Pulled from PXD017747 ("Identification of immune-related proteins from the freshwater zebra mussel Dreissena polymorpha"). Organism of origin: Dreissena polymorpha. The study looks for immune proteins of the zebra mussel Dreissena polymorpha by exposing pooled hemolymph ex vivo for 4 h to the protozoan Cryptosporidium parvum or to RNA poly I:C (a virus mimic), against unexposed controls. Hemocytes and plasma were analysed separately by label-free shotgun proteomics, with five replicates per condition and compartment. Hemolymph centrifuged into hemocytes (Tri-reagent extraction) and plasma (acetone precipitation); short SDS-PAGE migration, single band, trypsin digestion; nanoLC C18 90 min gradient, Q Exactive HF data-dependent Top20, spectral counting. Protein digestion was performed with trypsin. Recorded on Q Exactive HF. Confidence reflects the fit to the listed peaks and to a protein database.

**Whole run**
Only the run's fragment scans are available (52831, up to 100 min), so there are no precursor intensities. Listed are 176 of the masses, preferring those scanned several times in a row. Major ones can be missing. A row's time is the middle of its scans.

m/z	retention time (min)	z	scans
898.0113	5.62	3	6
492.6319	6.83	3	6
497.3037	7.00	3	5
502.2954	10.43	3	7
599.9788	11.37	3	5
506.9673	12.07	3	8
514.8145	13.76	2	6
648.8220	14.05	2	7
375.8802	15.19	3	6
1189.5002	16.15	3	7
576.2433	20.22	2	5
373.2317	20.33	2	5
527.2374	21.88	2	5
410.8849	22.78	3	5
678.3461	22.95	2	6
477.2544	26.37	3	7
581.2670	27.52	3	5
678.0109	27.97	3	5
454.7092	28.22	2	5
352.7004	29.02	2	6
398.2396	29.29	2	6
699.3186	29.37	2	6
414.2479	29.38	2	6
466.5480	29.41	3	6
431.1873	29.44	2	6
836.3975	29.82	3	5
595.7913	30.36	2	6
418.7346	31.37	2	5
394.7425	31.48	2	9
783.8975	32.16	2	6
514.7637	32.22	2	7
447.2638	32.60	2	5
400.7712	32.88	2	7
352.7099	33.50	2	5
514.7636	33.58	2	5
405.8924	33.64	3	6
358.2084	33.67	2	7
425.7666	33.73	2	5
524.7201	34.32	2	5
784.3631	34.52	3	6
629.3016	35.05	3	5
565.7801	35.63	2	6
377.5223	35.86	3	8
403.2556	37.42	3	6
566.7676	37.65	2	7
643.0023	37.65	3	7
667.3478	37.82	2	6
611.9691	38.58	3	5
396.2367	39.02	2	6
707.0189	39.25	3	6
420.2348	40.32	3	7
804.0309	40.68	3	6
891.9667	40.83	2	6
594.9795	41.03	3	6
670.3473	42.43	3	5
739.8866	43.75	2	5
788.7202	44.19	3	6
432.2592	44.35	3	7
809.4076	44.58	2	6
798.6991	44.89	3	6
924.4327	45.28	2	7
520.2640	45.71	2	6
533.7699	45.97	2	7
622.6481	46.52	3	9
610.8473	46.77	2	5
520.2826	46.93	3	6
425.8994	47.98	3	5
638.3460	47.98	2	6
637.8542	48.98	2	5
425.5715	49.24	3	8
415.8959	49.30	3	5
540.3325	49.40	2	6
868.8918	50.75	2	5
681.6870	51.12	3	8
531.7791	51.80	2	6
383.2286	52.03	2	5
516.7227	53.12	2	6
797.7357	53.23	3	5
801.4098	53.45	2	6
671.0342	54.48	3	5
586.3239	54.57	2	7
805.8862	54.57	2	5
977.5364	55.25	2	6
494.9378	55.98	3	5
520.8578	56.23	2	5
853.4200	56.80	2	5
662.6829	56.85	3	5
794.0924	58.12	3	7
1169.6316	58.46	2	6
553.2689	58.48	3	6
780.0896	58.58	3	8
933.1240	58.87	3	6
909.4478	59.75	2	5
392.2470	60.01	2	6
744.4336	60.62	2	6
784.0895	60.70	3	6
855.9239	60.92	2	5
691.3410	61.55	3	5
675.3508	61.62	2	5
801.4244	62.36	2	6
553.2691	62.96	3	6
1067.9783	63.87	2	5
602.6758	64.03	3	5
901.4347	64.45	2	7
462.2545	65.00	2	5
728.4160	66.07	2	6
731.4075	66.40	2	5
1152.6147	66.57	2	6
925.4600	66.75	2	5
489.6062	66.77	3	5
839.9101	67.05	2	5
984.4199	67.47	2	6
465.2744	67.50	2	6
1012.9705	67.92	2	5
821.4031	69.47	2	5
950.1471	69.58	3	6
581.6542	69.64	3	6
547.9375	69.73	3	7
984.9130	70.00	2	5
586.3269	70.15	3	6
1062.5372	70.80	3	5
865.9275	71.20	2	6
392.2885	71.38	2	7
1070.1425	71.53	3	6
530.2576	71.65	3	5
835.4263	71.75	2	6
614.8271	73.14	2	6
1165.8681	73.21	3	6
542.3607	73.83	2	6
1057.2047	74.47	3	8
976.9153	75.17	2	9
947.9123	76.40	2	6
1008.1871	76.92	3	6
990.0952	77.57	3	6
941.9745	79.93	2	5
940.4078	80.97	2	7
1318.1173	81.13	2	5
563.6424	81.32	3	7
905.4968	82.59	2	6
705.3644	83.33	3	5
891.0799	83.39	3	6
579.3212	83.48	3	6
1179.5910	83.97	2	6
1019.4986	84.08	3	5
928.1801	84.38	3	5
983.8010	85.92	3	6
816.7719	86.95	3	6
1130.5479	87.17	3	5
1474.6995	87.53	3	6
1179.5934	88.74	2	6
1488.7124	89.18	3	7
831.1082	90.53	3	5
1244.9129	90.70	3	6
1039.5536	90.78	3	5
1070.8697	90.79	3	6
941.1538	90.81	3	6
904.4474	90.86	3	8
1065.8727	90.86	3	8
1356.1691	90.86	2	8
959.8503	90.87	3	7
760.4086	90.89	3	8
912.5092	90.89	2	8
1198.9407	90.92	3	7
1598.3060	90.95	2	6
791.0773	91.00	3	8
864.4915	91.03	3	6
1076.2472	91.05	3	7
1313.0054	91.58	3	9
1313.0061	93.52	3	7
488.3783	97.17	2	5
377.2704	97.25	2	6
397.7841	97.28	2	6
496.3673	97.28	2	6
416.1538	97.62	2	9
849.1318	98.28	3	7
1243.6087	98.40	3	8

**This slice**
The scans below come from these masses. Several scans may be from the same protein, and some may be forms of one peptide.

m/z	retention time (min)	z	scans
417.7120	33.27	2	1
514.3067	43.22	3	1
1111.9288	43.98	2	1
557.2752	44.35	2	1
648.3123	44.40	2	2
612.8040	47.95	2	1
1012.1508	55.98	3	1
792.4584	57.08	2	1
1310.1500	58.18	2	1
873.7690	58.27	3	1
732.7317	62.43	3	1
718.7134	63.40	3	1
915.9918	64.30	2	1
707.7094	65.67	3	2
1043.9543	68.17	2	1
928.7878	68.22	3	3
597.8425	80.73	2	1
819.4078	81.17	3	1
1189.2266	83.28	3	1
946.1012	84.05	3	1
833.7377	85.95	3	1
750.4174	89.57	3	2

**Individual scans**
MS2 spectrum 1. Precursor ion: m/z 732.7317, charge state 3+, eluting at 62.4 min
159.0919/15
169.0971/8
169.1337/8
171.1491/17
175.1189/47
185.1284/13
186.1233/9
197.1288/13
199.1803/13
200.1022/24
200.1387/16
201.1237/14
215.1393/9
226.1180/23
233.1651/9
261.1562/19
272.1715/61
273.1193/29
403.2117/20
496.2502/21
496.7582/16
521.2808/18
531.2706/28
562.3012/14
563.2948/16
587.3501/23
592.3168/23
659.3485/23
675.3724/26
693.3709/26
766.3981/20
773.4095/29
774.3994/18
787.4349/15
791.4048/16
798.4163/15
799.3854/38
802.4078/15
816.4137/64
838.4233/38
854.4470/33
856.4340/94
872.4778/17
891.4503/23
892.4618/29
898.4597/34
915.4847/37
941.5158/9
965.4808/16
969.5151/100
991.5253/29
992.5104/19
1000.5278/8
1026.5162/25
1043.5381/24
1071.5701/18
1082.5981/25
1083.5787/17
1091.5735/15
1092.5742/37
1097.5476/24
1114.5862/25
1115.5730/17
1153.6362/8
Possible sequences:
- AAIQHATYIIAQVNK[Carbamyl]QMPR (confidence 90%)
Source protein: Acetyl-CoA hydrolase (DPMN_118906, A0A9D4JRH9)
Labelled peaks: [(969.5151, "b9"), (856.4340, "b8"), (816.4137, "y6"), (272.1715, "y2"), (175.1189, "y1"), (799.3854, "y6-NH3"), (838.4233, "b8-H2O"), (915.4847, "y7"), (898.4597, "y7-NH3"), (531.2706, "y4"), (693.3709, "b7"), (1082.5981, "b10"), (1026.5162, "y8-NH3"), (1114.5862, "y9"), (200.1022, "int(AQ)"), (1043.5381, "y8"), (1097.5476, "y9-NH3"), (592.3168, "b6"), (403.2117, "y3"), (521.2808, "b5"), (185.1284, "int(AI)"), (941.5158, "a9"), (1153.6362, "b11")]

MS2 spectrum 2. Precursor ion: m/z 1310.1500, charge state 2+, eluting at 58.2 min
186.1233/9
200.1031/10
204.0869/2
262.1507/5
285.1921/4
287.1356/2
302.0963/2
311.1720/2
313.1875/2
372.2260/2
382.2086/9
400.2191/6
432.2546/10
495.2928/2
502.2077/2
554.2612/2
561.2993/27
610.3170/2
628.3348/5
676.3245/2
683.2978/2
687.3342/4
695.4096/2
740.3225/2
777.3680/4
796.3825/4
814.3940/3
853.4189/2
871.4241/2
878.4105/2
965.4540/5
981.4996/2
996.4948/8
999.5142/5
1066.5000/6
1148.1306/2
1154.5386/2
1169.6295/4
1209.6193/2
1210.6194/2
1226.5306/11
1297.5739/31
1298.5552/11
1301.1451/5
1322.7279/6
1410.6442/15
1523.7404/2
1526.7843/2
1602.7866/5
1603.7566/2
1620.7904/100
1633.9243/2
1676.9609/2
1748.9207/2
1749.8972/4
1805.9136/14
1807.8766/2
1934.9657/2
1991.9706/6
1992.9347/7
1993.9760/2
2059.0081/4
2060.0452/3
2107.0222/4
Possible sequences:
- GAALSLDGEGKPIIAC[Carbamidomethyl]TSTTDEGISR (confidence 99%)
Source protein: Acetyl-CoA hydrolase (DPMN_118906, A0A9D4JRH9)
Labelled peaks: [(1620.7904, "y15"), (1297.5739, "y12"), (561.2993, "y5"), (1410.6442, "y13"), (1805.9136, "y17"), (1226.5306, "y11"), (200.1031, "b3"), (432.2546, "y4"), (382.2086, "b5-H2O"), (186.1233, "int(GK)"), (996.4948, "y19^2+"), (1991.9706, "y19"), (400.2191, "b5"), (1066.5000, "y10"), (1322.7279, "b14"), (965.4540, "y9"), (1301.1451, "precursor-H2O^2+"), (262.1507, "y2"), (999.5142, "b11"), (1602.7866, "y15-H2O"), (628.3348, "b7"), (2059.0081, "b21"), (285.1921, "a4"), (2107.0222, "y20"), (777.3680, "y7"), (796.3825, "b9-H2O"), (814.3940, "b9"), (1603.7566, "y15-NH3"), (871.4241, "b10"), (1210.6194, "y23^2+"), (676.3245, "y6"), (1523.7404, "y14"), (1934.9657, "y18"), (610.3170, "b7-H2O"), (495.2928, "b6-H2O"), (853.4189, "b10-H2O"), (372.2260, "a5"), (302.0963, "int(DGE)"), (313.1875, "b4"), (878.4105, "y8"), (981.4996, "b11-H2O")]

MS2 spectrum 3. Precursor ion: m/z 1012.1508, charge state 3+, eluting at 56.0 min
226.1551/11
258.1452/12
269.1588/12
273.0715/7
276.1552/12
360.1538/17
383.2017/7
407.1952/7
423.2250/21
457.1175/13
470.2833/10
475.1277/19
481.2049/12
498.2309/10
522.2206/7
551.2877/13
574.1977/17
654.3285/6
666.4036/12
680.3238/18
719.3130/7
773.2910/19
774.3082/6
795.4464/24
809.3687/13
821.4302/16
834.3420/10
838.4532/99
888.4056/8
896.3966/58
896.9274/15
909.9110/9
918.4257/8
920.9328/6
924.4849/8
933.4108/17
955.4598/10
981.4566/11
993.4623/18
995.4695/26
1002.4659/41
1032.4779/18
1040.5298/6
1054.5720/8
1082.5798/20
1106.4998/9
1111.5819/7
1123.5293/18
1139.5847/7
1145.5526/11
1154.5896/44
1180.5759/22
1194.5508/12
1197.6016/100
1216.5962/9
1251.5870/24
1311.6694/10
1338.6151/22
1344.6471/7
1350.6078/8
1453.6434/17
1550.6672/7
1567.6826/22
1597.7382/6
Possible sequences: unidentified

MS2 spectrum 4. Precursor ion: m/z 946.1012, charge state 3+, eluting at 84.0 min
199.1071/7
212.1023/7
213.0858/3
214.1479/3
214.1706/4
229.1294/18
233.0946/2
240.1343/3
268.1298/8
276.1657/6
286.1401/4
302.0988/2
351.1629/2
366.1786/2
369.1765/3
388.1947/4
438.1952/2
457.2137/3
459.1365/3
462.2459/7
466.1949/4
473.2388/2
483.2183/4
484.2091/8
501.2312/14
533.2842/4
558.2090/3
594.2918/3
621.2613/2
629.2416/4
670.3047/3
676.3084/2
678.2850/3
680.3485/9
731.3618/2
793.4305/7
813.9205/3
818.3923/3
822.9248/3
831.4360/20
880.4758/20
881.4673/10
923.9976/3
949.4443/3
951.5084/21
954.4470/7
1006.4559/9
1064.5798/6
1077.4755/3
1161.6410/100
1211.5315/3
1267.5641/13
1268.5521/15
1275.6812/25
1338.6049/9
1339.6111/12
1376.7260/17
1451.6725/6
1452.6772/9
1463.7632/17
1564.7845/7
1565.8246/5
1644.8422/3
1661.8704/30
Possible sequences:
- FTGPGGFFDPDMILAGGFGMSHYQQR selected as M+3 (confidence 90%)
Source protein: Alpha-galactosidase (DPMN_115465, A0A9D4QSY0)
Labelled peaks: [(1267.5641, "y11"), (1339.6111, "y12 isotope"), (1452.6772, "y13 isotope"), (1006.4559, "y8"), (1338.6049, "y12"), (1564.7845, "y14"), (954.4470, "y17^2+"), (1451.6725, "y13"), (818.3923, "y6"), (594.2918, "y4"), (949.4443, "y7"), (731.3618, "y5"), (366.1786, "y5^2+")]

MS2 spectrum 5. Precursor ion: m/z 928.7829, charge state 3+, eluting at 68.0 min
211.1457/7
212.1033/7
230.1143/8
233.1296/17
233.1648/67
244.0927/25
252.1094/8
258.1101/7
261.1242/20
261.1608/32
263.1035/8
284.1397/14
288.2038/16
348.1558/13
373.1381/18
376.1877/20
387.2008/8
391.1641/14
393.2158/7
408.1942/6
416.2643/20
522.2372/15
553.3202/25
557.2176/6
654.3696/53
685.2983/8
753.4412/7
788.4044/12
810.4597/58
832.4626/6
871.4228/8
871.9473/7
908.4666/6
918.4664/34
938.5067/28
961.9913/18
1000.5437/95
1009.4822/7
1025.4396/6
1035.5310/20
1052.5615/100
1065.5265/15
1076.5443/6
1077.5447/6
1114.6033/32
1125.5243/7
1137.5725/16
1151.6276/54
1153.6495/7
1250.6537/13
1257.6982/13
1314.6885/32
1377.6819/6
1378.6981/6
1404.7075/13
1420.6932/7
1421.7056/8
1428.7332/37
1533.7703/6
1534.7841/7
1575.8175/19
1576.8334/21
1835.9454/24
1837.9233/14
Possible sequences:
- IFDQETQSPYFNYVNQGVTHQIR (confidence 99%)
Source protein: Di-N-acetylchitobiase (DPMN_062221, A0A9D4HJ44)
Labelled peaks: [(1052.5615, "y9"), (233.1648, "a2"), (810.4597, "y7"), (1151.6276, "y10"), (654.3696, "y5"), (1428.7332, "y12"), (918.4664, "y15^2+"), (1314.6885, "y11"), (261.1608, "b2"), (938.5067, "y8"), (244.0927, "int(DQ)"), (553.3202, "y4"), (1835.9454, "y15"), (1576.8334, "y13 isotope"), (1035.5310, "y9-NH3"), (416.2643, "y3"), (376.1877, "b3"), (261.1242, "int(PY)"), (1575.8175, "y13"), (373.1381, "int(DQE)"), (961.9913, "y16^2+"), (233.1296, "int(PY-CO)"), (288.2038, "y2"), (522.2372, "int(PYFN)"), (391.1641, "int(FDQ)"), (348.1558, "int(SPY)"), (788.4044, "y13^2+"), (230.1143, "int(TQ)"), (685.2983, "int(PYFNY)"), (263.1035, "int(FD)"), (753.4412, "y6"), (258.1101, "int(QE)"), (212.1033, "int(TQ-H2O)"), (1076.5443, "y18^2+"), (408.1942, "int(PYF)")]

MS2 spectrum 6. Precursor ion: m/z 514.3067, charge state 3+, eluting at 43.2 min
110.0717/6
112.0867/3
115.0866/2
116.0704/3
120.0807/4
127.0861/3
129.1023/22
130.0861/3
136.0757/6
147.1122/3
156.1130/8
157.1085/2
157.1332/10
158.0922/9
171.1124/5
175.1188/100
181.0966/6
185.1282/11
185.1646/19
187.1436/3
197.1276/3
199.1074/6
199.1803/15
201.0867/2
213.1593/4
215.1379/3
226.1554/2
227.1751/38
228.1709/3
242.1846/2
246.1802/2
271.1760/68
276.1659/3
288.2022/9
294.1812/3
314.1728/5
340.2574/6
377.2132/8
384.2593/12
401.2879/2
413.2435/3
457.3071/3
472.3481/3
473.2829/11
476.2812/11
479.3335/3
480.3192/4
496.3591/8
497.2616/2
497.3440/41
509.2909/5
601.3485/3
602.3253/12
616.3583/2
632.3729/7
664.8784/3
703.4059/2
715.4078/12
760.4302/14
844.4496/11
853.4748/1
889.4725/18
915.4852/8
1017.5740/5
Possible sequences:
- IVPTLKEGAGVVTTR (confidence 99%)
Source protein: Acetyl-CoA hydrolase (DPMN_118906, A0A9D4JRH9)
Labelled peaks: [(175.1188, "y1"), (185.1646, "a2"), (889.4725, "y9"), (760.4302, "y8"), (476.2812, "y4"), (158.0922, "y1-NH3"), (377.2132, "y3"), (632.3729, "y6"), (1017.5740, "y10"), (509.2909, "y10^2+"), (213.1593, "b2"), (276.1659, "y2"), (112.0867, "R-NH3 immonium"), (664.8784, "y13^2+"), (616.3583, "y12^2+"), (703.4059, "y7"), (157.1085, "y1-H2O")]
Probable second peptide in the scan: LAELEGQLR (2+, m/z 514.79): b2 185.1282, y2 288.2022, b3 314.1728, y4 473.2829, y5 602.3253, y6 715.4078, y7 844.4496, y8 915.4852

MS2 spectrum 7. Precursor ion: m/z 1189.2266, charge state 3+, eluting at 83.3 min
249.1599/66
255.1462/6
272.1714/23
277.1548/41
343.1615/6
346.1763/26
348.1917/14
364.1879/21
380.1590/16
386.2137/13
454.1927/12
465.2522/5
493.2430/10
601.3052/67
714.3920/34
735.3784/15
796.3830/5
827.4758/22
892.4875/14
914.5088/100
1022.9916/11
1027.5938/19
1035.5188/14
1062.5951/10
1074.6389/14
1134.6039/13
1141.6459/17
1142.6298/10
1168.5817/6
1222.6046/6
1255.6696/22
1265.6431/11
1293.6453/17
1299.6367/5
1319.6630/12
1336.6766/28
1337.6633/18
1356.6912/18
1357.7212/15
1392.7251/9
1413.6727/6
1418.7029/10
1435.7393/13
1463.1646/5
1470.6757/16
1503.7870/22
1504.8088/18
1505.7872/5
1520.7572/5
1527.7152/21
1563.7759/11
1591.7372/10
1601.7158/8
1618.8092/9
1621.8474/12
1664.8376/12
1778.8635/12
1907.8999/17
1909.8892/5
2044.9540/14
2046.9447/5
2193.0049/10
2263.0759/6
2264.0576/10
Possible sequences:
- LYSFLDDNSFVAFHEC[Carbamidomethyl]DFTNNISLISQNPR selected as M+2 (confidence 98%)
Source protein: Acetyl-CoA hydrolase (DPMN_118906, A0A9D4JRH9)
Labelled peaks: [(914.5088, "y8"), (601.3052, "y5"), (249.1599, "a2"), (277.1548, "b2"), (714.3920, "y6"), (346.1763, "b3-H2O"), (272.1714, "y2"), (1255.6696, "y11"), (1503.7870, "y13"), (827.4758, "y7"), (364.1879, "b3"), (1027.5938, "y9"), (1907.8999, "y16"), (1141.6459, "y10"), (1470.6757, "y25^2+"), (2044.9540, "y17"), (348.1917, "int(SFL)"), (386.2137, "y3"), (1778.8635, "y15"), (1022.9916, "y17^2+"), (493.2430, "b4-H2O"), (1591.7372, "y27-H2O^2+"), (1618.8092, "y14"), (2263.0759, "y19"), (255.1462, "y2-NH3"), (465.2522, "int(FVAF)")]

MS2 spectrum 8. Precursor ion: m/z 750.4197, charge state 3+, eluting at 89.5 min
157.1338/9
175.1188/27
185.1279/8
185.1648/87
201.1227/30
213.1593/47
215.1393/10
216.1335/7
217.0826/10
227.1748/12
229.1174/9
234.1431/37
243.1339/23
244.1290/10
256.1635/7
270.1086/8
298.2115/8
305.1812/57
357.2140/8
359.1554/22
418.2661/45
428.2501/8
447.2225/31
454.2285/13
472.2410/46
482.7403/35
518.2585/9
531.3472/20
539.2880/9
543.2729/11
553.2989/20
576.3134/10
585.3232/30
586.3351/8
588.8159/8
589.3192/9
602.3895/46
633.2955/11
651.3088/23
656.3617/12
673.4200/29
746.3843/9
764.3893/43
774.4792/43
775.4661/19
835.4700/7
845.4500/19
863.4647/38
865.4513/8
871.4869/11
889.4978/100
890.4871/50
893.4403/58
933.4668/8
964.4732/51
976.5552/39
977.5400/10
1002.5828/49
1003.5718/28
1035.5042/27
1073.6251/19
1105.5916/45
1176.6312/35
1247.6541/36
Possible sequences:
- VLPDHTSLLEAALDTAALIASK (confidence 99%)
Source protein: Delta(3,5)-Delta(2,4)-dienoyl-CoA isomerase, mitochondrial (DPMN_089060, A0A9D4KV90)
Labelled peaks: [(889.4978, "y9"), (185.1648, "a2"), (305.1812, "y3"), (1002.5828, "y10"), (213.1593, "b2"), (602.3895, "y6"), (418.2661, "y4"), (1105.5916, "b10"), (774.4792, "y8"), (976.5552, "b9"), (863.4647, "b8"), (234.1431, "y2"), (1247.6541, "b12"), (1176.6312, "b11"), (201.1227, "y4-NH3^2+"), (673.4200, "y7"), (651.3088, "int(PDHTSL)"), (243.1339, "int(LE)"), (359.1554, "int(DTAA)"), (531.3472, "y5"), (553.2989, "b10^2+"), (845.4500, "b8-H2O"), (1073.6251, "y11"), (227.1748, "int(LL)"), (871.4869, "y9-H2O"), (217.0826, "int(DT)"), (215.1393, "int(LE-CO)"), (244.1290, "int(TAA)"), (589.3192, "b11^2+ isotope"), (229.1174, "int(LD)"), (157.1338, "int(AL-CO)"), (588.8159, "b11^2+"), (357.2140, "int(TAAL)"), (298.2115, "int(ALI)"), (185.1279, "int(AL)"), (216.1335, "y2-H2O"), (256.1635, "int(AAL)"), (835.4700, "y17-H2O^2+")]

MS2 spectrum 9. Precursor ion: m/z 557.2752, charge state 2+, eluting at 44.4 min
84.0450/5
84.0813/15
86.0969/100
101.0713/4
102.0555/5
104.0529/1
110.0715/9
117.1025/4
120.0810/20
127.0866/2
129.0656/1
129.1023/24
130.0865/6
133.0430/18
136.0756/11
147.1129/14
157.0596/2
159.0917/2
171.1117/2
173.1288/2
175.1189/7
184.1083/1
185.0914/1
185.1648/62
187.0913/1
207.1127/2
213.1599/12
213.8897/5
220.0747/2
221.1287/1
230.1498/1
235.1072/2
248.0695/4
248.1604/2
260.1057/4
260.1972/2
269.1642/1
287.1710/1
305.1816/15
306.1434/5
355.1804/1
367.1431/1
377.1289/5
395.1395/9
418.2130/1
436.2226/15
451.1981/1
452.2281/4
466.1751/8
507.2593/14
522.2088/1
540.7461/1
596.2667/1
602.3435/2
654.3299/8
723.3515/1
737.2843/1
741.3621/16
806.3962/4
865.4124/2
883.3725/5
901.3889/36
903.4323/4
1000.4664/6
Possible sequences:
- IVC[Carbamidomethyl]SFAMGTK (confidence 99%)
Source protein: Acetyl-CoA hydrolase (DPMN_118906, A0A9D4JRH9)
Labelled peaks: [(86.0969, "L/I immonium"), (185.1648, "a2"), (901.3889, "y8"), (129.1023, "y1-H2O"), (120.0810, "F immonium"), (133.0430, "C(cam) immonium"), (741.3621, "y7"), (305.1816, "y3"), (436.2226, "y4"), (84.0813, "K-NH3 immonium"), (147.1129, "y1"), (507.2593, "y5"), (213.1599, "b2"), (395.1395, "int(C[Carbamidomethyl]SF)"), (654.3299, "y6"), (466.1751, "int(C[Carbamidomethyl]SFA)"), (1000.4664, "y9"), (130.0865, "y1-NH3"), (883.3725, "y8-H2O"), (306.1434, "int(SFA)"), (377.1289, "int(C[Carbamidomethyl]SF-H2O)"), (248.0695, "int(C[Carbamidomethyl]S)"), (260.1057, "int(VC[Carbamidomethyl])"), (248.1604, "y2"), (220.0747, "int(C[Carbamidomethyl]S-CO)"), (207.1127, "int(SF-CO)"), (235.1072, "int(SF)"), (418.2130, "y4-H2O"), (287.1710, "y3-H2O"), (723.3515, "y7-H2O"), (451.1981, "y8^2+"), (230.1498, "y2-H2O"), (104.0529, "M immonium"), (355.1804, "b3-H2O")]

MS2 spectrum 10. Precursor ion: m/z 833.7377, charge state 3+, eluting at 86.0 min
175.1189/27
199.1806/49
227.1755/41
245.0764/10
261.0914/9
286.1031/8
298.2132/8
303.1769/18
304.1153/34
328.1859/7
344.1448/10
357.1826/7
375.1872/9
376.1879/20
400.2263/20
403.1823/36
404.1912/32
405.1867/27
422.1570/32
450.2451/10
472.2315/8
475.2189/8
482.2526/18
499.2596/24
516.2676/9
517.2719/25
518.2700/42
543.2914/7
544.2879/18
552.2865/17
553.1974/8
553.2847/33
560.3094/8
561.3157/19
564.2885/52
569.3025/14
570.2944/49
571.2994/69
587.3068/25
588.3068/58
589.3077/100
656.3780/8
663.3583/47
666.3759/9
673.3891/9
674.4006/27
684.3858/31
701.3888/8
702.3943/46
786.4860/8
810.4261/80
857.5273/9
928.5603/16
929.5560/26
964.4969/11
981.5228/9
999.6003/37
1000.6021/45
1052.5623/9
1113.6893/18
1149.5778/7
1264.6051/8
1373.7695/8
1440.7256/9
Possible sequences:
- LLMESVDEVAMDANK[Carbamyl]FVNFQR (confidence 40%)
Source protein: eIF3h C-terminal domain-containing protein (DPMN_055197, A0A9D4CS36), if the peptide is right
Labelled peaks: [(810.4261, "y6"), (564.2885, "y4"), (199.1806, "a2"), (663.3583, "y5"), (227.1755, "b2"), (175.1189, "y1"), (303.1769, "y2"), (964.4969, "y7-NH3"), (450.2451, "y3"), (344.1448, "int(VDE)"), (981.5228, "y7"), (1264.6051, "y10-NH3"), (1149.5778, "y9-NH3")]

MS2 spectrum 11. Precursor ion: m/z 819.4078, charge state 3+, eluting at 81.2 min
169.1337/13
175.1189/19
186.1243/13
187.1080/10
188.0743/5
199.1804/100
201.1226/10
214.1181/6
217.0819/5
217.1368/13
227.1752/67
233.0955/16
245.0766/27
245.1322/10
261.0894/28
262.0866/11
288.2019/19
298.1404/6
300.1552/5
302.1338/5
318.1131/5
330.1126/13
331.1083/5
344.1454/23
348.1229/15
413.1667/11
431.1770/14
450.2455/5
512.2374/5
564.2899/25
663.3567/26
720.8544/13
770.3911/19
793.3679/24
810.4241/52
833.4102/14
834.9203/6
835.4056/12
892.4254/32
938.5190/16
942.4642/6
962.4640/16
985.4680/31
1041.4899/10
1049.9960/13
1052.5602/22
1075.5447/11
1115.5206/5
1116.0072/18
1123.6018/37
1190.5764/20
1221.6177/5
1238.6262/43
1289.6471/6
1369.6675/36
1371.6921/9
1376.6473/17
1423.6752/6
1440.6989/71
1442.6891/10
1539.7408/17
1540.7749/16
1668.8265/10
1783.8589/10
Possible sequences:
- LLMESVDEVAMDANKFVNFQR (confidence 90%)
Source protein: eIF3h C-terminal domain-containing protein (DPMN_055197, A0A9D4CS36)
Labelled peaks: [(199.1804, "a2"), (1440.6989, "y12"), (227.1752, "b2"), (810.4241, "y6"), (1238.6262, "y10"), (1123.6018, "y9"), (1369.6675, "y11"), (892.4254, "y15^2+"), (985.4680, "y17^2+"), (261.0894, "int(ME)"), (245.0766, "int(DE)"), (663.3567, "y5"), (564.2899, "y4"), (344.1454, "int(VDE)"), (1052.5602, "y8"), (175.1189, "y1"), (770.3911, "y13^2+"), (233.0955, "int(ME-CO)"), (938.5190, "y7"), (348.1229, "int(MES)"), (431.1770, "int(ESVD)"), (720.8544, "y12^2+"), (1049.9960, "y18^2+"), (186.1243, "int(VN-CO)"), (330.1126, "int(MES-H2O)"), (217.1368, "int(LM-CO)"), (1668.8265, "y14"), (1783.8589, "y15"), (1041.4899, "y18-NH3^2+"), (245.1322, "int(LM)"), (187.1080, "int(SV)"), (834.9203, "y14^2+"), (1423.6752, "y12-NH3"), (214.1181, "int(VN)"), (1115.5206, "y19^2+"), (217.0819, "int(ES)"), (450.2455, "y3"), (300.1552, "int(EVA)"), (302.1338, "int(SVD)"), (318.1131, "int(AMD)")]
Probable second peptide in the scan: TC[Carbamidomethyl]SVDLEGMLEDLR (2+, m/z 819.38): b2 262.0866, y2 288.2019, y8 962.4640, y9 1075.5447, y10 1190.5764, y11 1289.6471

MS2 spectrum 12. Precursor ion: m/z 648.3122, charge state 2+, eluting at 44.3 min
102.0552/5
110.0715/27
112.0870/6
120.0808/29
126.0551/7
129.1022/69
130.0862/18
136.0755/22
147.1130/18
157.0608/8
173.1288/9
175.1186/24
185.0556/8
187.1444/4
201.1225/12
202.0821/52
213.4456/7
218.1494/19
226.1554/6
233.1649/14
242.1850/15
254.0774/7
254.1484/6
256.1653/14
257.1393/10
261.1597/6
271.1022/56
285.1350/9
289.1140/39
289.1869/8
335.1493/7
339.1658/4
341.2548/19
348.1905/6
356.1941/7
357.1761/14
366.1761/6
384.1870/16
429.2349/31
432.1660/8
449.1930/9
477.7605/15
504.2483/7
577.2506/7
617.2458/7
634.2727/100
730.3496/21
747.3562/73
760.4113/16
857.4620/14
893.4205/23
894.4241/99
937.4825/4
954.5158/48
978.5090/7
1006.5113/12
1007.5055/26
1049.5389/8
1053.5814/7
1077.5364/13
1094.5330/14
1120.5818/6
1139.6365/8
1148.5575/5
Possible sequences:
- SNSLFIGQNC[Carbamidomethyl]R (confidence 99%)
Source protein: Acetyl-CoA hydrolase (DPMN_118906, A0A9D4JRH9)
Labelled peaks: [(634.2727, "y5"), (894.4241, "y7"), (747.3562, "y6"), (271.1022, "b3-H2O"), (202.0821, "b2"), (289.1140, "b3"), (120.0808, "F immonium"), (1007.5055, "y8"), (175.1186, "y1"), (384.1870, "b4-H2O"), (1094.5330, "y9"), (233.1649, "int(LF-CO)"), (201.1225, "int(SL)"), (173.1288, "int(SL-CO)"), (449.1930, "y3"), (432.1660, "y3-NH3"), (185.0556, "b2-NH3"), (577.2506, "y4"), (617.2458, "y5-NH3"), (335.1493, "y2"), (112.0870, "R-NH3 immonium"), (348.1905, "int(SLF)"), (261.1597, "int(LF)")]
Probable second peptide in the scan: MRLEAEYLAAK (2+, m/z 647.85): y1 147.1130, y2 218.1494, y3 289.1869, b6 730.3496, b7 893.4205, b9 1077.5364

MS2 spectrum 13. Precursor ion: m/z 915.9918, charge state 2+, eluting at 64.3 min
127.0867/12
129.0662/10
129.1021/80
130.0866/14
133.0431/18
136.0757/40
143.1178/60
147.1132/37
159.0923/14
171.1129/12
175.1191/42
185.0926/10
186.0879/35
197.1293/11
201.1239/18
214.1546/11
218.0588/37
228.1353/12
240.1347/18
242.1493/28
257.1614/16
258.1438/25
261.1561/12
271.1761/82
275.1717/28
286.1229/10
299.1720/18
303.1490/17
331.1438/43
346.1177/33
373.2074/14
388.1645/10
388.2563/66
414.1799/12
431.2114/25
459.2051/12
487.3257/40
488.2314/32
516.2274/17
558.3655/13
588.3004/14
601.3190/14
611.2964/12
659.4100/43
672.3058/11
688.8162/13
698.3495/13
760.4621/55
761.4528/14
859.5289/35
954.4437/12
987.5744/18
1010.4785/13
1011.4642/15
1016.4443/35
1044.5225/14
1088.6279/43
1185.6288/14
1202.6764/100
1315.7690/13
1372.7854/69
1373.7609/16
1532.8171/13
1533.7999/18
Possible sequences:
- GAGIC[Carbamidomethyl]GINTQVTTAVLQK (confidence 99%)
Source protein: Uncharacterized protein (DPMN_037518, A0A9D4RME7)
Labelled peaks: [(1202.6764, "y11"), (271.1761, "a4"), (129.1021, "y1-H2O"), (1372.7854, "y13"), (388.2563, "y3"), (143.1178, "int(GI-CO)"), (760.4621, "y7"), (659.4100, "y6"), (331.1438, "int(GIC[Carbamidomethyl])"), (1088.6279, "y10"), (487.3257, "y4"), (218.0588, "int(C[Carbamidomethyl]G)"), (147.1132, "y1"), (186.0879, "b3"), (859.5289, "y8"), (488.2314, "a6"), (242.1493, "int(LQ)"), (275.1717, "y2"), (258.1438, "y2-NH3"), (431.2114, "a5"), (201.1239, "int(VT)"), (133.0431, "C(cam) immonium"), (299.1720, "b4"), (516.2274, "b6"), (257.1614, "y2-H2O"), (130.0866, "y1-NH3"), (373.2074, "int(VTTA)"), (558.3655, "y5"), (1532.8171, "y14"), (1315.7690, "y12"), (228.1353, "int(IN)"), (611.2964, "b7-H2O"), (954.4437, "b10-H2O"), (459.2051, "b5"), (171.1129, "int(GI)"), (214.1546, "int(LQ-CO)"), (388.1645, "int(GIC[Carbamidomethyl]G)"), (129.0662, "b2")]

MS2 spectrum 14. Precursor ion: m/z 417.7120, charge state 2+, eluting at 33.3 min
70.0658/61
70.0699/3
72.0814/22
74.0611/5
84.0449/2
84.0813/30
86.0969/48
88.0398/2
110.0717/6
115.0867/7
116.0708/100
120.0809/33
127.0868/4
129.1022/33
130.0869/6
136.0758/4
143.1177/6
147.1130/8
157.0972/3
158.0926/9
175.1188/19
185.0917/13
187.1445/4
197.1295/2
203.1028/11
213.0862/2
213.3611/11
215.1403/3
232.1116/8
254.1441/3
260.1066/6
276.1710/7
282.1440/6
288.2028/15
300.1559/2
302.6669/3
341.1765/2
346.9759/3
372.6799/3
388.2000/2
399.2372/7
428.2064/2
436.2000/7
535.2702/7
Possible sequences:
- FKC[Carbamidomethyl]VPSP (confidence 75%)
Source protein: Acetyl-CoA hydrolase (DPMN_118906, A0A9D4JRH9), if the peptide is right
Labelled peaks: [(116.0708, "y1"), (70.0658, "P immonium"), (120.0809, "F immonium"), (84.0813, "K-NH3 immonium"), (72.0814, "V immonium"), (185.0917, "y2-H2O"), (203.1028, "y2"), (232.1116, "int(C[Carbamidomethyl]V-CO)"), (436.2000, "b3"), (276.1710, "b2"), (535.2702, "b4"), (260.1066, "int(C[Carbamidomethyl]V)"), (282.1440, "y3-H2O"), (300.1559, "y3"), (197.1295, "int(VP)"), (388.2000, "int(KC[Carbamidomethyl]V)")]

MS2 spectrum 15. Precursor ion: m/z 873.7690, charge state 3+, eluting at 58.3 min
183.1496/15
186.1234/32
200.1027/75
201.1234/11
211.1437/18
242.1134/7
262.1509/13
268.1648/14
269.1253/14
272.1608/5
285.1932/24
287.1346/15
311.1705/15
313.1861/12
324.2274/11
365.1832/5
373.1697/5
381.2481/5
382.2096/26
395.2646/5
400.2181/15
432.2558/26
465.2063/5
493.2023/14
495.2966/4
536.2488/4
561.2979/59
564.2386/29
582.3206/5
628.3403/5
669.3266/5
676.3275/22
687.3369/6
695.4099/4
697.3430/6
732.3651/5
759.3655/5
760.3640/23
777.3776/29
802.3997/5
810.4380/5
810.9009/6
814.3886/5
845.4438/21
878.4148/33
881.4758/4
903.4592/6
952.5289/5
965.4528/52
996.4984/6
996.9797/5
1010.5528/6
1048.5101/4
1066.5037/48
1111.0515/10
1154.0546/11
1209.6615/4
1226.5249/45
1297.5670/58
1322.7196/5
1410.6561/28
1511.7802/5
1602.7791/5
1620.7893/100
The same neutral mass as scan 2, in a different charge state and at about the same time. The peaks in common include that scan's y8, y9, y10, y11, y12, y13, y15 and y19^2+.
Possible sequences:
- GAALSLDGEGKPIIAC[Carbamidomethyl]TSTTDEGISR (confidence 99%)
Source protein: Acetyl-CoA hydrolase (DPMN_118906, A0A9D4JRH9)
Labelled peaks: [(1620.7893, "y15"), (200.1027, "b3"), (561.2979, "y5"), (1297.5670, "y12"), (965.4528, "y9"), (1066.5037, "y10"), (1226.5249, "y11"), (878.4148, "y8"), (186.1234, "int(GK)"), (777.3776, "y7"), (1410.6561, "y13"), (432.2558, "y4"), (382.2096, "b5-H2O"), (285.1932, "a4"), (676.3275, "y6"), (211.1437, "int(PI)"), (183.1496, "int(PI-CO)"), (400.2181, "b5"), (262.1509, "y2"), (313.1861, "b4"), (324.2274, "int(PII)"), (201.1234, "int(LS)"), (1154.0546, "y22^2+"), (903.4592, "y17^2+"), (996.4984, "y19^2+"), (810.9009, "y15^2+"), (802.3997, "y15-NH3^2+"), (395.2646, "int(PIIA)"), (272.1608, "int(ALS)"), (1602.7791, "y15-H2O"), (628.3403, "b7"), (759.3655, "y7-H2O"), (373.1697, "int(SLDG)"), (814.3886, "b9"), (1322.7196, "b14"), (1209.6615, "b13"), (1048.5101, "y10-H2O"), (495.2966, "b6-H2O")]

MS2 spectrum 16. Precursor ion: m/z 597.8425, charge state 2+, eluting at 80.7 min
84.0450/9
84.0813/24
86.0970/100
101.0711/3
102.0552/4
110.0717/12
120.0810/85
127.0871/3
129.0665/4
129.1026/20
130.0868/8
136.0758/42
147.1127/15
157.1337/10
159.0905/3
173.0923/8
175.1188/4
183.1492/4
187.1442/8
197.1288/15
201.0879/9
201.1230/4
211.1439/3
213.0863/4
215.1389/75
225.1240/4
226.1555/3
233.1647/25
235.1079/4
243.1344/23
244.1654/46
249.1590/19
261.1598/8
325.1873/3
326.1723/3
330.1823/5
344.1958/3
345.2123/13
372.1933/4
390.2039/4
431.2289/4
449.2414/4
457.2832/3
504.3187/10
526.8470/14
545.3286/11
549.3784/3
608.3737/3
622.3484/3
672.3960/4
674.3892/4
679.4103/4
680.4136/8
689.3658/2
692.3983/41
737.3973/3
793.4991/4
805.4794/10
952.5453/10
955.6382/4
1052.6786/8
Possible sequences:
- EIFIFSLTPK (confidence 99%)
Source protein: Di-N-acetylchitobiase (DPMN_062221, A0A9D4HJ44)
Labelled peaks: [(86.0970, "L/I immonium"), (120.0810, "F immonium"), (215.1389, "a2"), (244.1654, "y2"), (692.3983, "y6"), (233.1647, "int(IF-CO)"), (84.0813, "K-NH3 immonium"), (243.1344, "b2"), (129.1026, "y1-H2O"), (147.1127, "y1"), (345.2123, "y3"), (545.3286, "y5"), (805.4794, "y7"), (952.5453, "y8"), (84.0450, "E-H2O immonium"), (130.0868, "y1-NH3"), (261.1598, "int(IF)"), (102.0552, "a1"), (449.2414, "int(FSLT)"), (372.1933, "b3-H2O"), (390.2039, "b3"), (235.1079, "int(FS)"), (674.3892, "y6-H2O"), (201.1230, "int(SL)"), (225.1240, "b2-H2O"), (737.3973, "b6"), (226.1555, "y2-H2O")]

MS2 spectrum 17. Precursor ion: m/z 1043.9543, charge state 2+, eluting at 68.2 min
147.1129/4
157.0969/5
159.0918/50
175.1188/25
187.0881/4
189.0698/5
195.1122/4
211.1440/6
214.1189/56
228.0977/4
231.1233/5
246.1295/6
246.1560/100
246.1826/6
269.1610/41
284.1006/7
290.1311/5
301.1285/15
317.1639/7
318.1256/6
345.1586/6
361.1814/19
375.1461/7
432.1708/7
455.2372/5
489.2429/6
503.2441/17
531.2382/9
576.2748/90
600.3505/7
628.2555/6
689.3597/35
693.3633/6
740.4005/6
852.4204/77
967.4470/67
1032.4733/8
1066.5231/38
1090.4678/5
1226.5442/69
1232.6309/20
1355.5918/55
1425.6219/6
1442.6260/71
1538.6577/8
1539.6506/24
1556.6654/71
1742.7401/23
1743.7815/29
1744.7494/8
Possible sequences:
- GVGMWNSEC[Carbamidomethyl]VDYISQDAR (confidence 99%)
Source protein: Di-N-acetylchitobiase (DPMN_062221, A0A9D4HJ44)
Labelled peaks: [(246.1560, "y2"), (576.2748, "y5"), (852.4204, "y7"), (1442.6260, "y12"), (1556.6654, "y13"), (1226.5442, "y10"), (967.4470, "y8"), (214.1189, "b3"), (1355.5918, "y11"), (159.0918, "W immonium"), (1066.5231, "y9"), (689.3597, "y6"), (175.1188, "y1"), (1539.6506, "y13-NH3"), (1742.7401, "y14"), (361.1814, "y3"), (503.2441, "a5"), (301.1285, "int(WN)"), (531.2382, "b5"), (1538.6577, "y13-H2O"), (375.1461, "int(GMW)"), (432.1708, "int(MWN)"), (317.1639, "a4"), (628.2555, "b6-NH3"), (345.1586, "b4"), (489.2429, "y4"), (318.1256, "int(MW)"), (157.0969, "b2"), (290.1311, "int(MW-CO)"), (189.0698, "int(GM)")]

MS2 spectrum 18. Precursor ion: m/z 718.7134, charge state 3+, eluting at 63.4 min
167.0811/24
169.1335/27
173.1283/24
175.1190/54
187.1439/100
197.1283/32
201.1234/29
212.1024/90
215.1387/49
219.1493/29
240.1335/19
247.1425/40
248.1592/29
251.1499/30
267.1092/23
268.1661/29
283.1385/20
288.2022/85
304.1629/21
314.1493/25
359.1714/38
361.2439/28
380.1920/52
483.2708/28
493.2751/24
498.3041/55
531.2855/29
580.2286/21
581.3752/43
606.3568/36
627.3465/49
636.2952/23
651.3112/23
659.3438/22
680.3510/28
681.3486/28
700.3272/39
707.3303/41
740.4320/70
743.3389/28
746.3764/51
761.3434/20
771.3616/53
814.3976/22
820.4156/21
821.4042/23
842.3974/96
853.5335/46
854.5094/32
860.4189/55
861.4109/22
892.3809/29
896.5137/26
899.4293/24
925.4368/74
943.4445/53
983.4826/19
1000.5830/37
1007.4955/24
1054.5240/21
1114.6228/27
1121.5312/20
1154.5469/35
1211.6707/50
Possible sequences:
- VFVHGC[Carbamidomethyl]AATPNFLLEHLTK (confidence 99%)
Source protein: Acetyl-CoA hydrolase (DPMN_118906, A0A9D4JRH9)
Labelled peaks: [(842.3974, "b8"), (925.4368, "b9-H2O"), (740.4320, "y6"), (498.3041, "y4"), (771.3616, "b7"), (943.4445, "b9"), (380.1920, "int(LEH)"), (1211.6707, "y10"), (627.3465, "y5"), (247.1425, "b2"), (700.3272, "b6"), (359.1714, "int(PNF)"), (1000.5830, "y8"), (1154.5469, "b11"), (248.1592, "y2"), (219.1493, "a2"), (361.2439, "y3"), (483.2708, "b4"), (1114.6228, "y9"), (493.2751, "int(LLEH)"), (651.3112, "b12^2+"), (814.3976, "a8")]
Probable second peptide in the scan: TLEAAM[Oxidation]C[Carbamidomethyl]LENFNSQNIER (3+, m/z 719.33): y1 175.1190, b2 215.1387, y2 304.1629, y4 531.2855, y5 659.3438, y6 746.3764, y7 860.4189, y8 1007.4955, y9 1121.5312

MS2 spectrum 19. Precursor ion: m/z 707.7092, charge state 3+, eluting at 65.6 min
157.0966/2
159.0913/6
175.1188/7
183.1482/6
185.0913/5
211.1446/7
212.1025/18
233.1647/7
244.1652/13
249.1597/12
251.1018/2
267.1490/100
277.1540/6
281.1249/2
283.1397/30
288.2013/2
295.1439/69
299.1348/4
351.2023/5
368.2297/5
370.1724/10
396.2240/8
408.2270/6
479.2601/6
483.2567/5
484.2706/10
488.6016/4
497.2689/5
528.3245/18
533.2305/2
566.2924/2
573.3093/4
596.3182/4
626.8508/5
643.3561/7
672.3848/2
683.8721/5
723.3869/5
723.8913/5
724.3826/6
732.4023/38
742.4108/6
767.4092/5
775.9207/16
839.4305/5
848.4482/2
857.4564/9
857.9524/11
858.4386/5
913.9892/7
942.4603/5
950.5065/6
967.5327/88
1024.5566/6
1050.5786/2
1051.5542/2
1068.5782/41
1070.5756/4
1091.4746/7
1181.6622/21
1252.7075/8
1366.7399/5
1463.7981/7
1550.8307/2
Possible sequences:
- FFIYSPNALTPQVDRQPK (confidence 99%)
Source protein: Acetyl-CoA hydrolase (DPMN_118906, A0A9D4JRH9)
Labelled peaks: [(267.1490, "a2"), (967.5327, "y8"), (295.1439, "b2"), (1068.5782, "y9"), (732.4023, "y13^2+"), (283.1397, "int(PNA)"), (1181.6622, "y10"), (528.3245, "y4"), (212.1025, "int(PN)"), (775.9207, "y14^2+"), (244.1652, "y2"), (249.1597, "int(IY-CO)"), (857.9524, "y15^2+ isotope"), (370.1724, "int(SPNA)"), (484.2706, "y8^2+"), (857.4564, "y15^2+"), (1252.7075, "y11"), (396.2240, "int(PNAL)"), (913.9892, "y16^2+"), (643.3561, "y5"), (1463.7981, "y13"), (950.5065, "y8-NH3"), (408.2270, "b3"), (277.1540, "int(IY)"), (742.4108, "y6"), (497.2689, "int(PNALT)"), (767.4092, "y14-NH3^2+"), (683.8721, "y12^2+"), (626.8508, "y11^2+"), (723.8913, "y13-NH3^2+"), (1366.7399, "y12"), (723.3869, "y13-H2O^2+"), (185.0913, "int(SP)"), (596.3182, "int(PQVDR)"), (299.1348, "int(SPN)"), (251.1018, "int(YS)"), (157.0966, "int(SP-CO)"), (1550.8307, "y14"), (848.4482, "y15-H2O^2+"), (1050.5786, "y9-H2O"), (281.1249, "int(SPN-H2O)"), (1051.5542, "y9-NH3")]

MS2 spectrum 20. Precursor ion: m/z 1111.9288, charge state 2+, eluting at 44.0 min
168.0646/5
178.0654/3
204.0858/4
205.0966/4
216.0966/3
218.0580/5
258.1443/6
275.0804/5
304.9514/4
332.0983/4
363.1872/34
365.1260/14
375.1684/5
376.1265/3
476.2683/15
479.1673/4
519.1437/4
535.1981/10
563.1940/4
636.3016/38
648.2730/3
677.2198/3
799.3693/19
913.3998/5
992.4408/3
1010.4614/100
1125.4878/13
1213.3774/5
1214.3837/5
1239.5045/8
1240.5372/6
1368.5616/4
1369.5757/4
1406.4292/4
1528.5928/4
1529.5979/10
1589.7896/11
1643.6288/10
Possible sequences:
- FGC[Carbamidomethyl]NTDC[Carbamidomethyl]ENDPNYC[Carbamidomethyl]LSEK (confidence 99%)
Source protein: Alpha-galactosidase (DPMN_115465, A0A9D4QSY0)
Labelled peaks: [(1010.4614, "y8"), (636.3016, "y5"), (363.1872, "y3"), (799.3693, "y6"), (476.2683, "y4"), (365.1260, "b3"), (1125.4878, "y9"), (1643.6288, "y13"), (535.1981, "int(PNYC[Carbamidomethyl])"), (258.1443, "y2-H2O"), (218.0580, "int(GC[Carbamidomethyl])"), (1214.3837, "b10 isotope"), (1213.3774, "b10"), (913.3998, "y7"), (275.0804, "int(C[Carbamidomethyl]N)"), (563.1940, "b5-NH3"), (205.0966, "b2"), (332.0983, "int(GC[Carbamidomethyl]N)"), (1369.5757, "y11 isotope"), (1528.5928, "y12"), (1368.5616, "y11"), (479.1673, "b4"), (992.4408, "y8-H2O"), (376.1265, "int(C[Carbamidomethyl]NT)"), (216.0966, "int(NT)")]

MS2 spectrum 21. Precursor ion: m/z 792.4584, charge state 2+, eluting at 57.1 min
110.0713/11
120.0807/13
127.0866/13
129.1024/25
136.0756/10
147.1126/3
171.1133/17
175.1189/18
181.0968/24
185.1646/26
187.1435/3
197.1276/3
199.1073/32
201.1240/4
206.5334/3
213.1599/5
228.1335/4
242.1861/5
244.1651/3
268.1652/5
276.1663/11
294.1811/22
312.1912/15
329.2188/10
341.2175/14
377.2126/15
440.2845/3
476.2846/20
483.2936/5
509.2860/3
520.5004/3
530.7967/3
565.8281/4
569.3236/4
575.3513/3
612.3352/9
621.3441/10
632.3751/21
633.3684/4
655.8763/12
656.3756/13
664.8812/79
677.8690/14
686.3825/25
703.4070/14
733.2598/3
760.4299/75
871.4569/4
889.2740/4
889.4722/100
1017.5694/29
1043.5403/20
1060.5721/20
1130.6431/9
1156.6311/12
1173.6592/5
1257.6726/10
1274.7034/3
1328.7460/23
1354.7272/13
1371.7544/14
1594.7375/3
Possible sequences: no reliable match

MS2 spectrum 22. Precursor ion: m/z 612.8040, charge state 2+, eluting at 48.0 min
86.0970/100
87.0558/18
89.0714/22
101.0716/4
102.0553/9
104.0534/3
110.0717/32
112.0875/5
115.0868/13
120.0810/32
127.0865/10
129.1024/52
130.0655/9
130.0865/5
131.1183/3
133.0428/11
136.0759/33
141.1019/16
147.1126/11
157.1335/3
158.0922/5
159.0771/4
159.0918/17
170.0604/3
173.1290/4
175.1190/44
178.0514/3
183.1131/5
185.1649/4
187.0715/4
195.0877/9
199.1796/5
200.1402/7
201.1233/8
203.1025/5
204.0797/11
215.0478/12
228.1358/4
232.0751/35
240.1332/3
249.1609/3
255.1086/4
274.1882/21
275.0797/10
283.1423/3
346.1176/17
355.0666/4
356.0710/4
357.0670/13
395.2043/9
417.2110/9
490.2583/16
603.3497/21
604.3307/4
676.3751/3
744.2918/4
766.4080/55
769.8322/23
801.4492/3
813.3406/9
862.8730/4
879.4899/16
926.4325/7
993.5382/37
Possible sequences:
- AC[Carbamidomethyl]NIYLSEVR (confidence 99%)
Source protein: Cysteine--tRNA ligase, cytoplasmic (DPMN_014890, A0A9D4NCL4)
Labelled peaks: [(86.0970, "L/I immonium"), (766.4080, "y6"), (175.1190, "y1"), (993.5382, "y8"), (232.0751, "b2"), (136.0759, "Y immonium"), (274.1882, "y2"), (603.3497, "y5"), (87.0558, "N immonium"), (346.1176, "b3"), (879.4899, "y7"), (490.2583, "y4"), (133.0428, "C(cam) immonium"), (204.0797, "a2"), (275.0797, "int(C[Carbamidomethyl]N)"), (102.0553, "E immonium"), (201.1233, "int(LS)"), (200.1402, "int(NI-CO)"), (183.1131, "int(LS-H2O)"), (158.0922, "y1-NH3"), (112.0875, "R-NH3 immonium"), (228.1358, "int(NI)"), (173.1290, "int(LS-CO)")]

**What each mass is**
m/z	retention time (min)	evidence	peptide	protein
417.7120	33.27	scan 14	FKC[Carbamidomethyl]VPSP (uncertain)	Acetyl-CoA hydrolase (A0A9D4JRH9), if the peptide is right
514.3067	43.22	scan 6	IVPTLKEGAGVVTTR	Acetyl-CoA hydrolase (A0A9D4JRH9)
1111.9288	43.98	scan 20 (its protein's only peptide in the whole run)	FGC[Carbamidomethyl]NTDC[Carbamidomethyl]ENDPNYC[Carbamidomethyl]LSEK	Alpha-galactosidase (A0A9D4QSY0) (rests on one peptide)
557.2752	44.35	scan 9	IVC[Carbamidomethyl]SFAMGTK	Acetyl-CoA hydrolase (A0A9D4JRH9)
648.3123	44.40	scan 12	SNSLFIGQNC[Carbamidomethyl]R	Acetyl-CoA hydrolase (A0A9D4JRH9)
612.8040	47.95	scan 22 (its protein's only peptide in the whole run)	AC[Carbamidomethyl]NIYLSEVR	Cysteine--tRNA ligase, cytoplasmic (A0A9D4NCL4) (rests on one peptide)
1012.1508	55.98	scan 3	not assigned	-
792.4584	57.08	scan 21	not assigned	-
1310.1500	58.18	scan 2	GAALSLDGEGKPIIAC[Carbamidomethyl]TSTTDEGISR	Acetyl-CoA hydrolase (A0A9D4JRH9)
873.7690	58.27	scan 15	GAALSLDGEGKPIIAC[Carbamidomethyl]TSTTDEGISR	Acetyl-CoA hydrolase (A0A9D4JRH9)
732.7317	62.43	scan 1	AAIQHATYIIAQVNK[Carbamyl]QMPR	Acetyl-CoA hydrolase (A0A9D4JRH9)
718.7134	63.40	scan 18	VFVHGC[Carbamidomethyl]AATPNFLLEHLTK	Acetyl-CoA hydrolase (A0A9D4JRH9)
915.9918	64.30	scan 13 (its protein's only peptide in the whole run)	GAGIC[Carbamidomethyl]GINTQVTTAVLQK	Uncharacterized protein (A0A9D4RME7) (rests on one peptide)
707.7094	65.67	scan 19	FFIYSPNALTPQVDRQPK	Acetyl-CoA hydrolase (A0A9D4JRH9)
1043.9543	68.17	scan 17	GVGMWNSEC[Carbamidomethyl]VDYISQDAR	Di-N-acetylchitobiase (A0A9D4HJ44)
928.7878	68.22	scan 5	IFDQETQSPYFNYVNQGVTHQIR	Di-N-acetylchitobiase (A0A9D4HJ44)
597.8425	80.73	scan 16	EIFIFSLTPK	Di-N-acetylchitobiase (A0A9D4HJ44)
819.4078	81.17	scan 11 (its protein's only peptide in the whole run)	LLMESVDEVAMDANKFVNFQR	eIF3h C-terminal domain-containing protein (A0A9D4CS36) (rests on one peptide)
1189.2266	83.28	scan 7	LYSFLDDNSFVAFHEC[Carbamidomethyl]DFTNNISLISQNPR selected as M+2	Acetyl-CoA hydrolase (A0A9D4JRH9)
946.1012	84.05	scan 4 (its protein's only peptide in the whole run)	FTGPGGFFDPDMILAGGFGMSHYQQR selected as M+3	Alpha-galactosidase (A0A9D4QSY0) (rests on one peptide)
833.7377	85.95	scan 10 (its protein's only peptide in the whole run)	LLMESVDEVAMDANK[Carbamyl]FVNFQR (only a guess)	eIF3h C-terminal domain-containing protein (A0A9D4CS36), if the peptide is right (rests on one peptide)
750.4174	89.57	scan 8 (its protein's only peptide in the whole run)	VLPDHTSLLEAALDTAALIASK	Delta(3,5)-Delta(2,4)-dienoyl-CoA isomerase, mitochondrial (A0A9D4KV90) (rests on one peptide)

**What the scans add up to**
- Scans 1, 2, 6, 7, 9, 12, 15, 18 and 19: 8 peptides of Acetyl-CoA hydrolase (DPMN_118906, A0A9D4JRH9). These scans cover residues 24-41, 58-76, 110-120, 176-194, 299-308, 310-339 and 377-417 of its 470 residues. Scan 14 may belong here too.
- Scans 4 and 20: 2 peptides of Alpha-galactosidase (DPMN_115465, A0A9D4QSY0). These scans cover residues 42-59 and 248-273 of its 411 residues.
- Scans 5, 16 and 17: 3 peptides of Di-N-acetylchitobiase (DPMN_062221, A0A9D4HJ44). These scans cover residues 54-63, 304-326 and 347-364 of its 389 residues.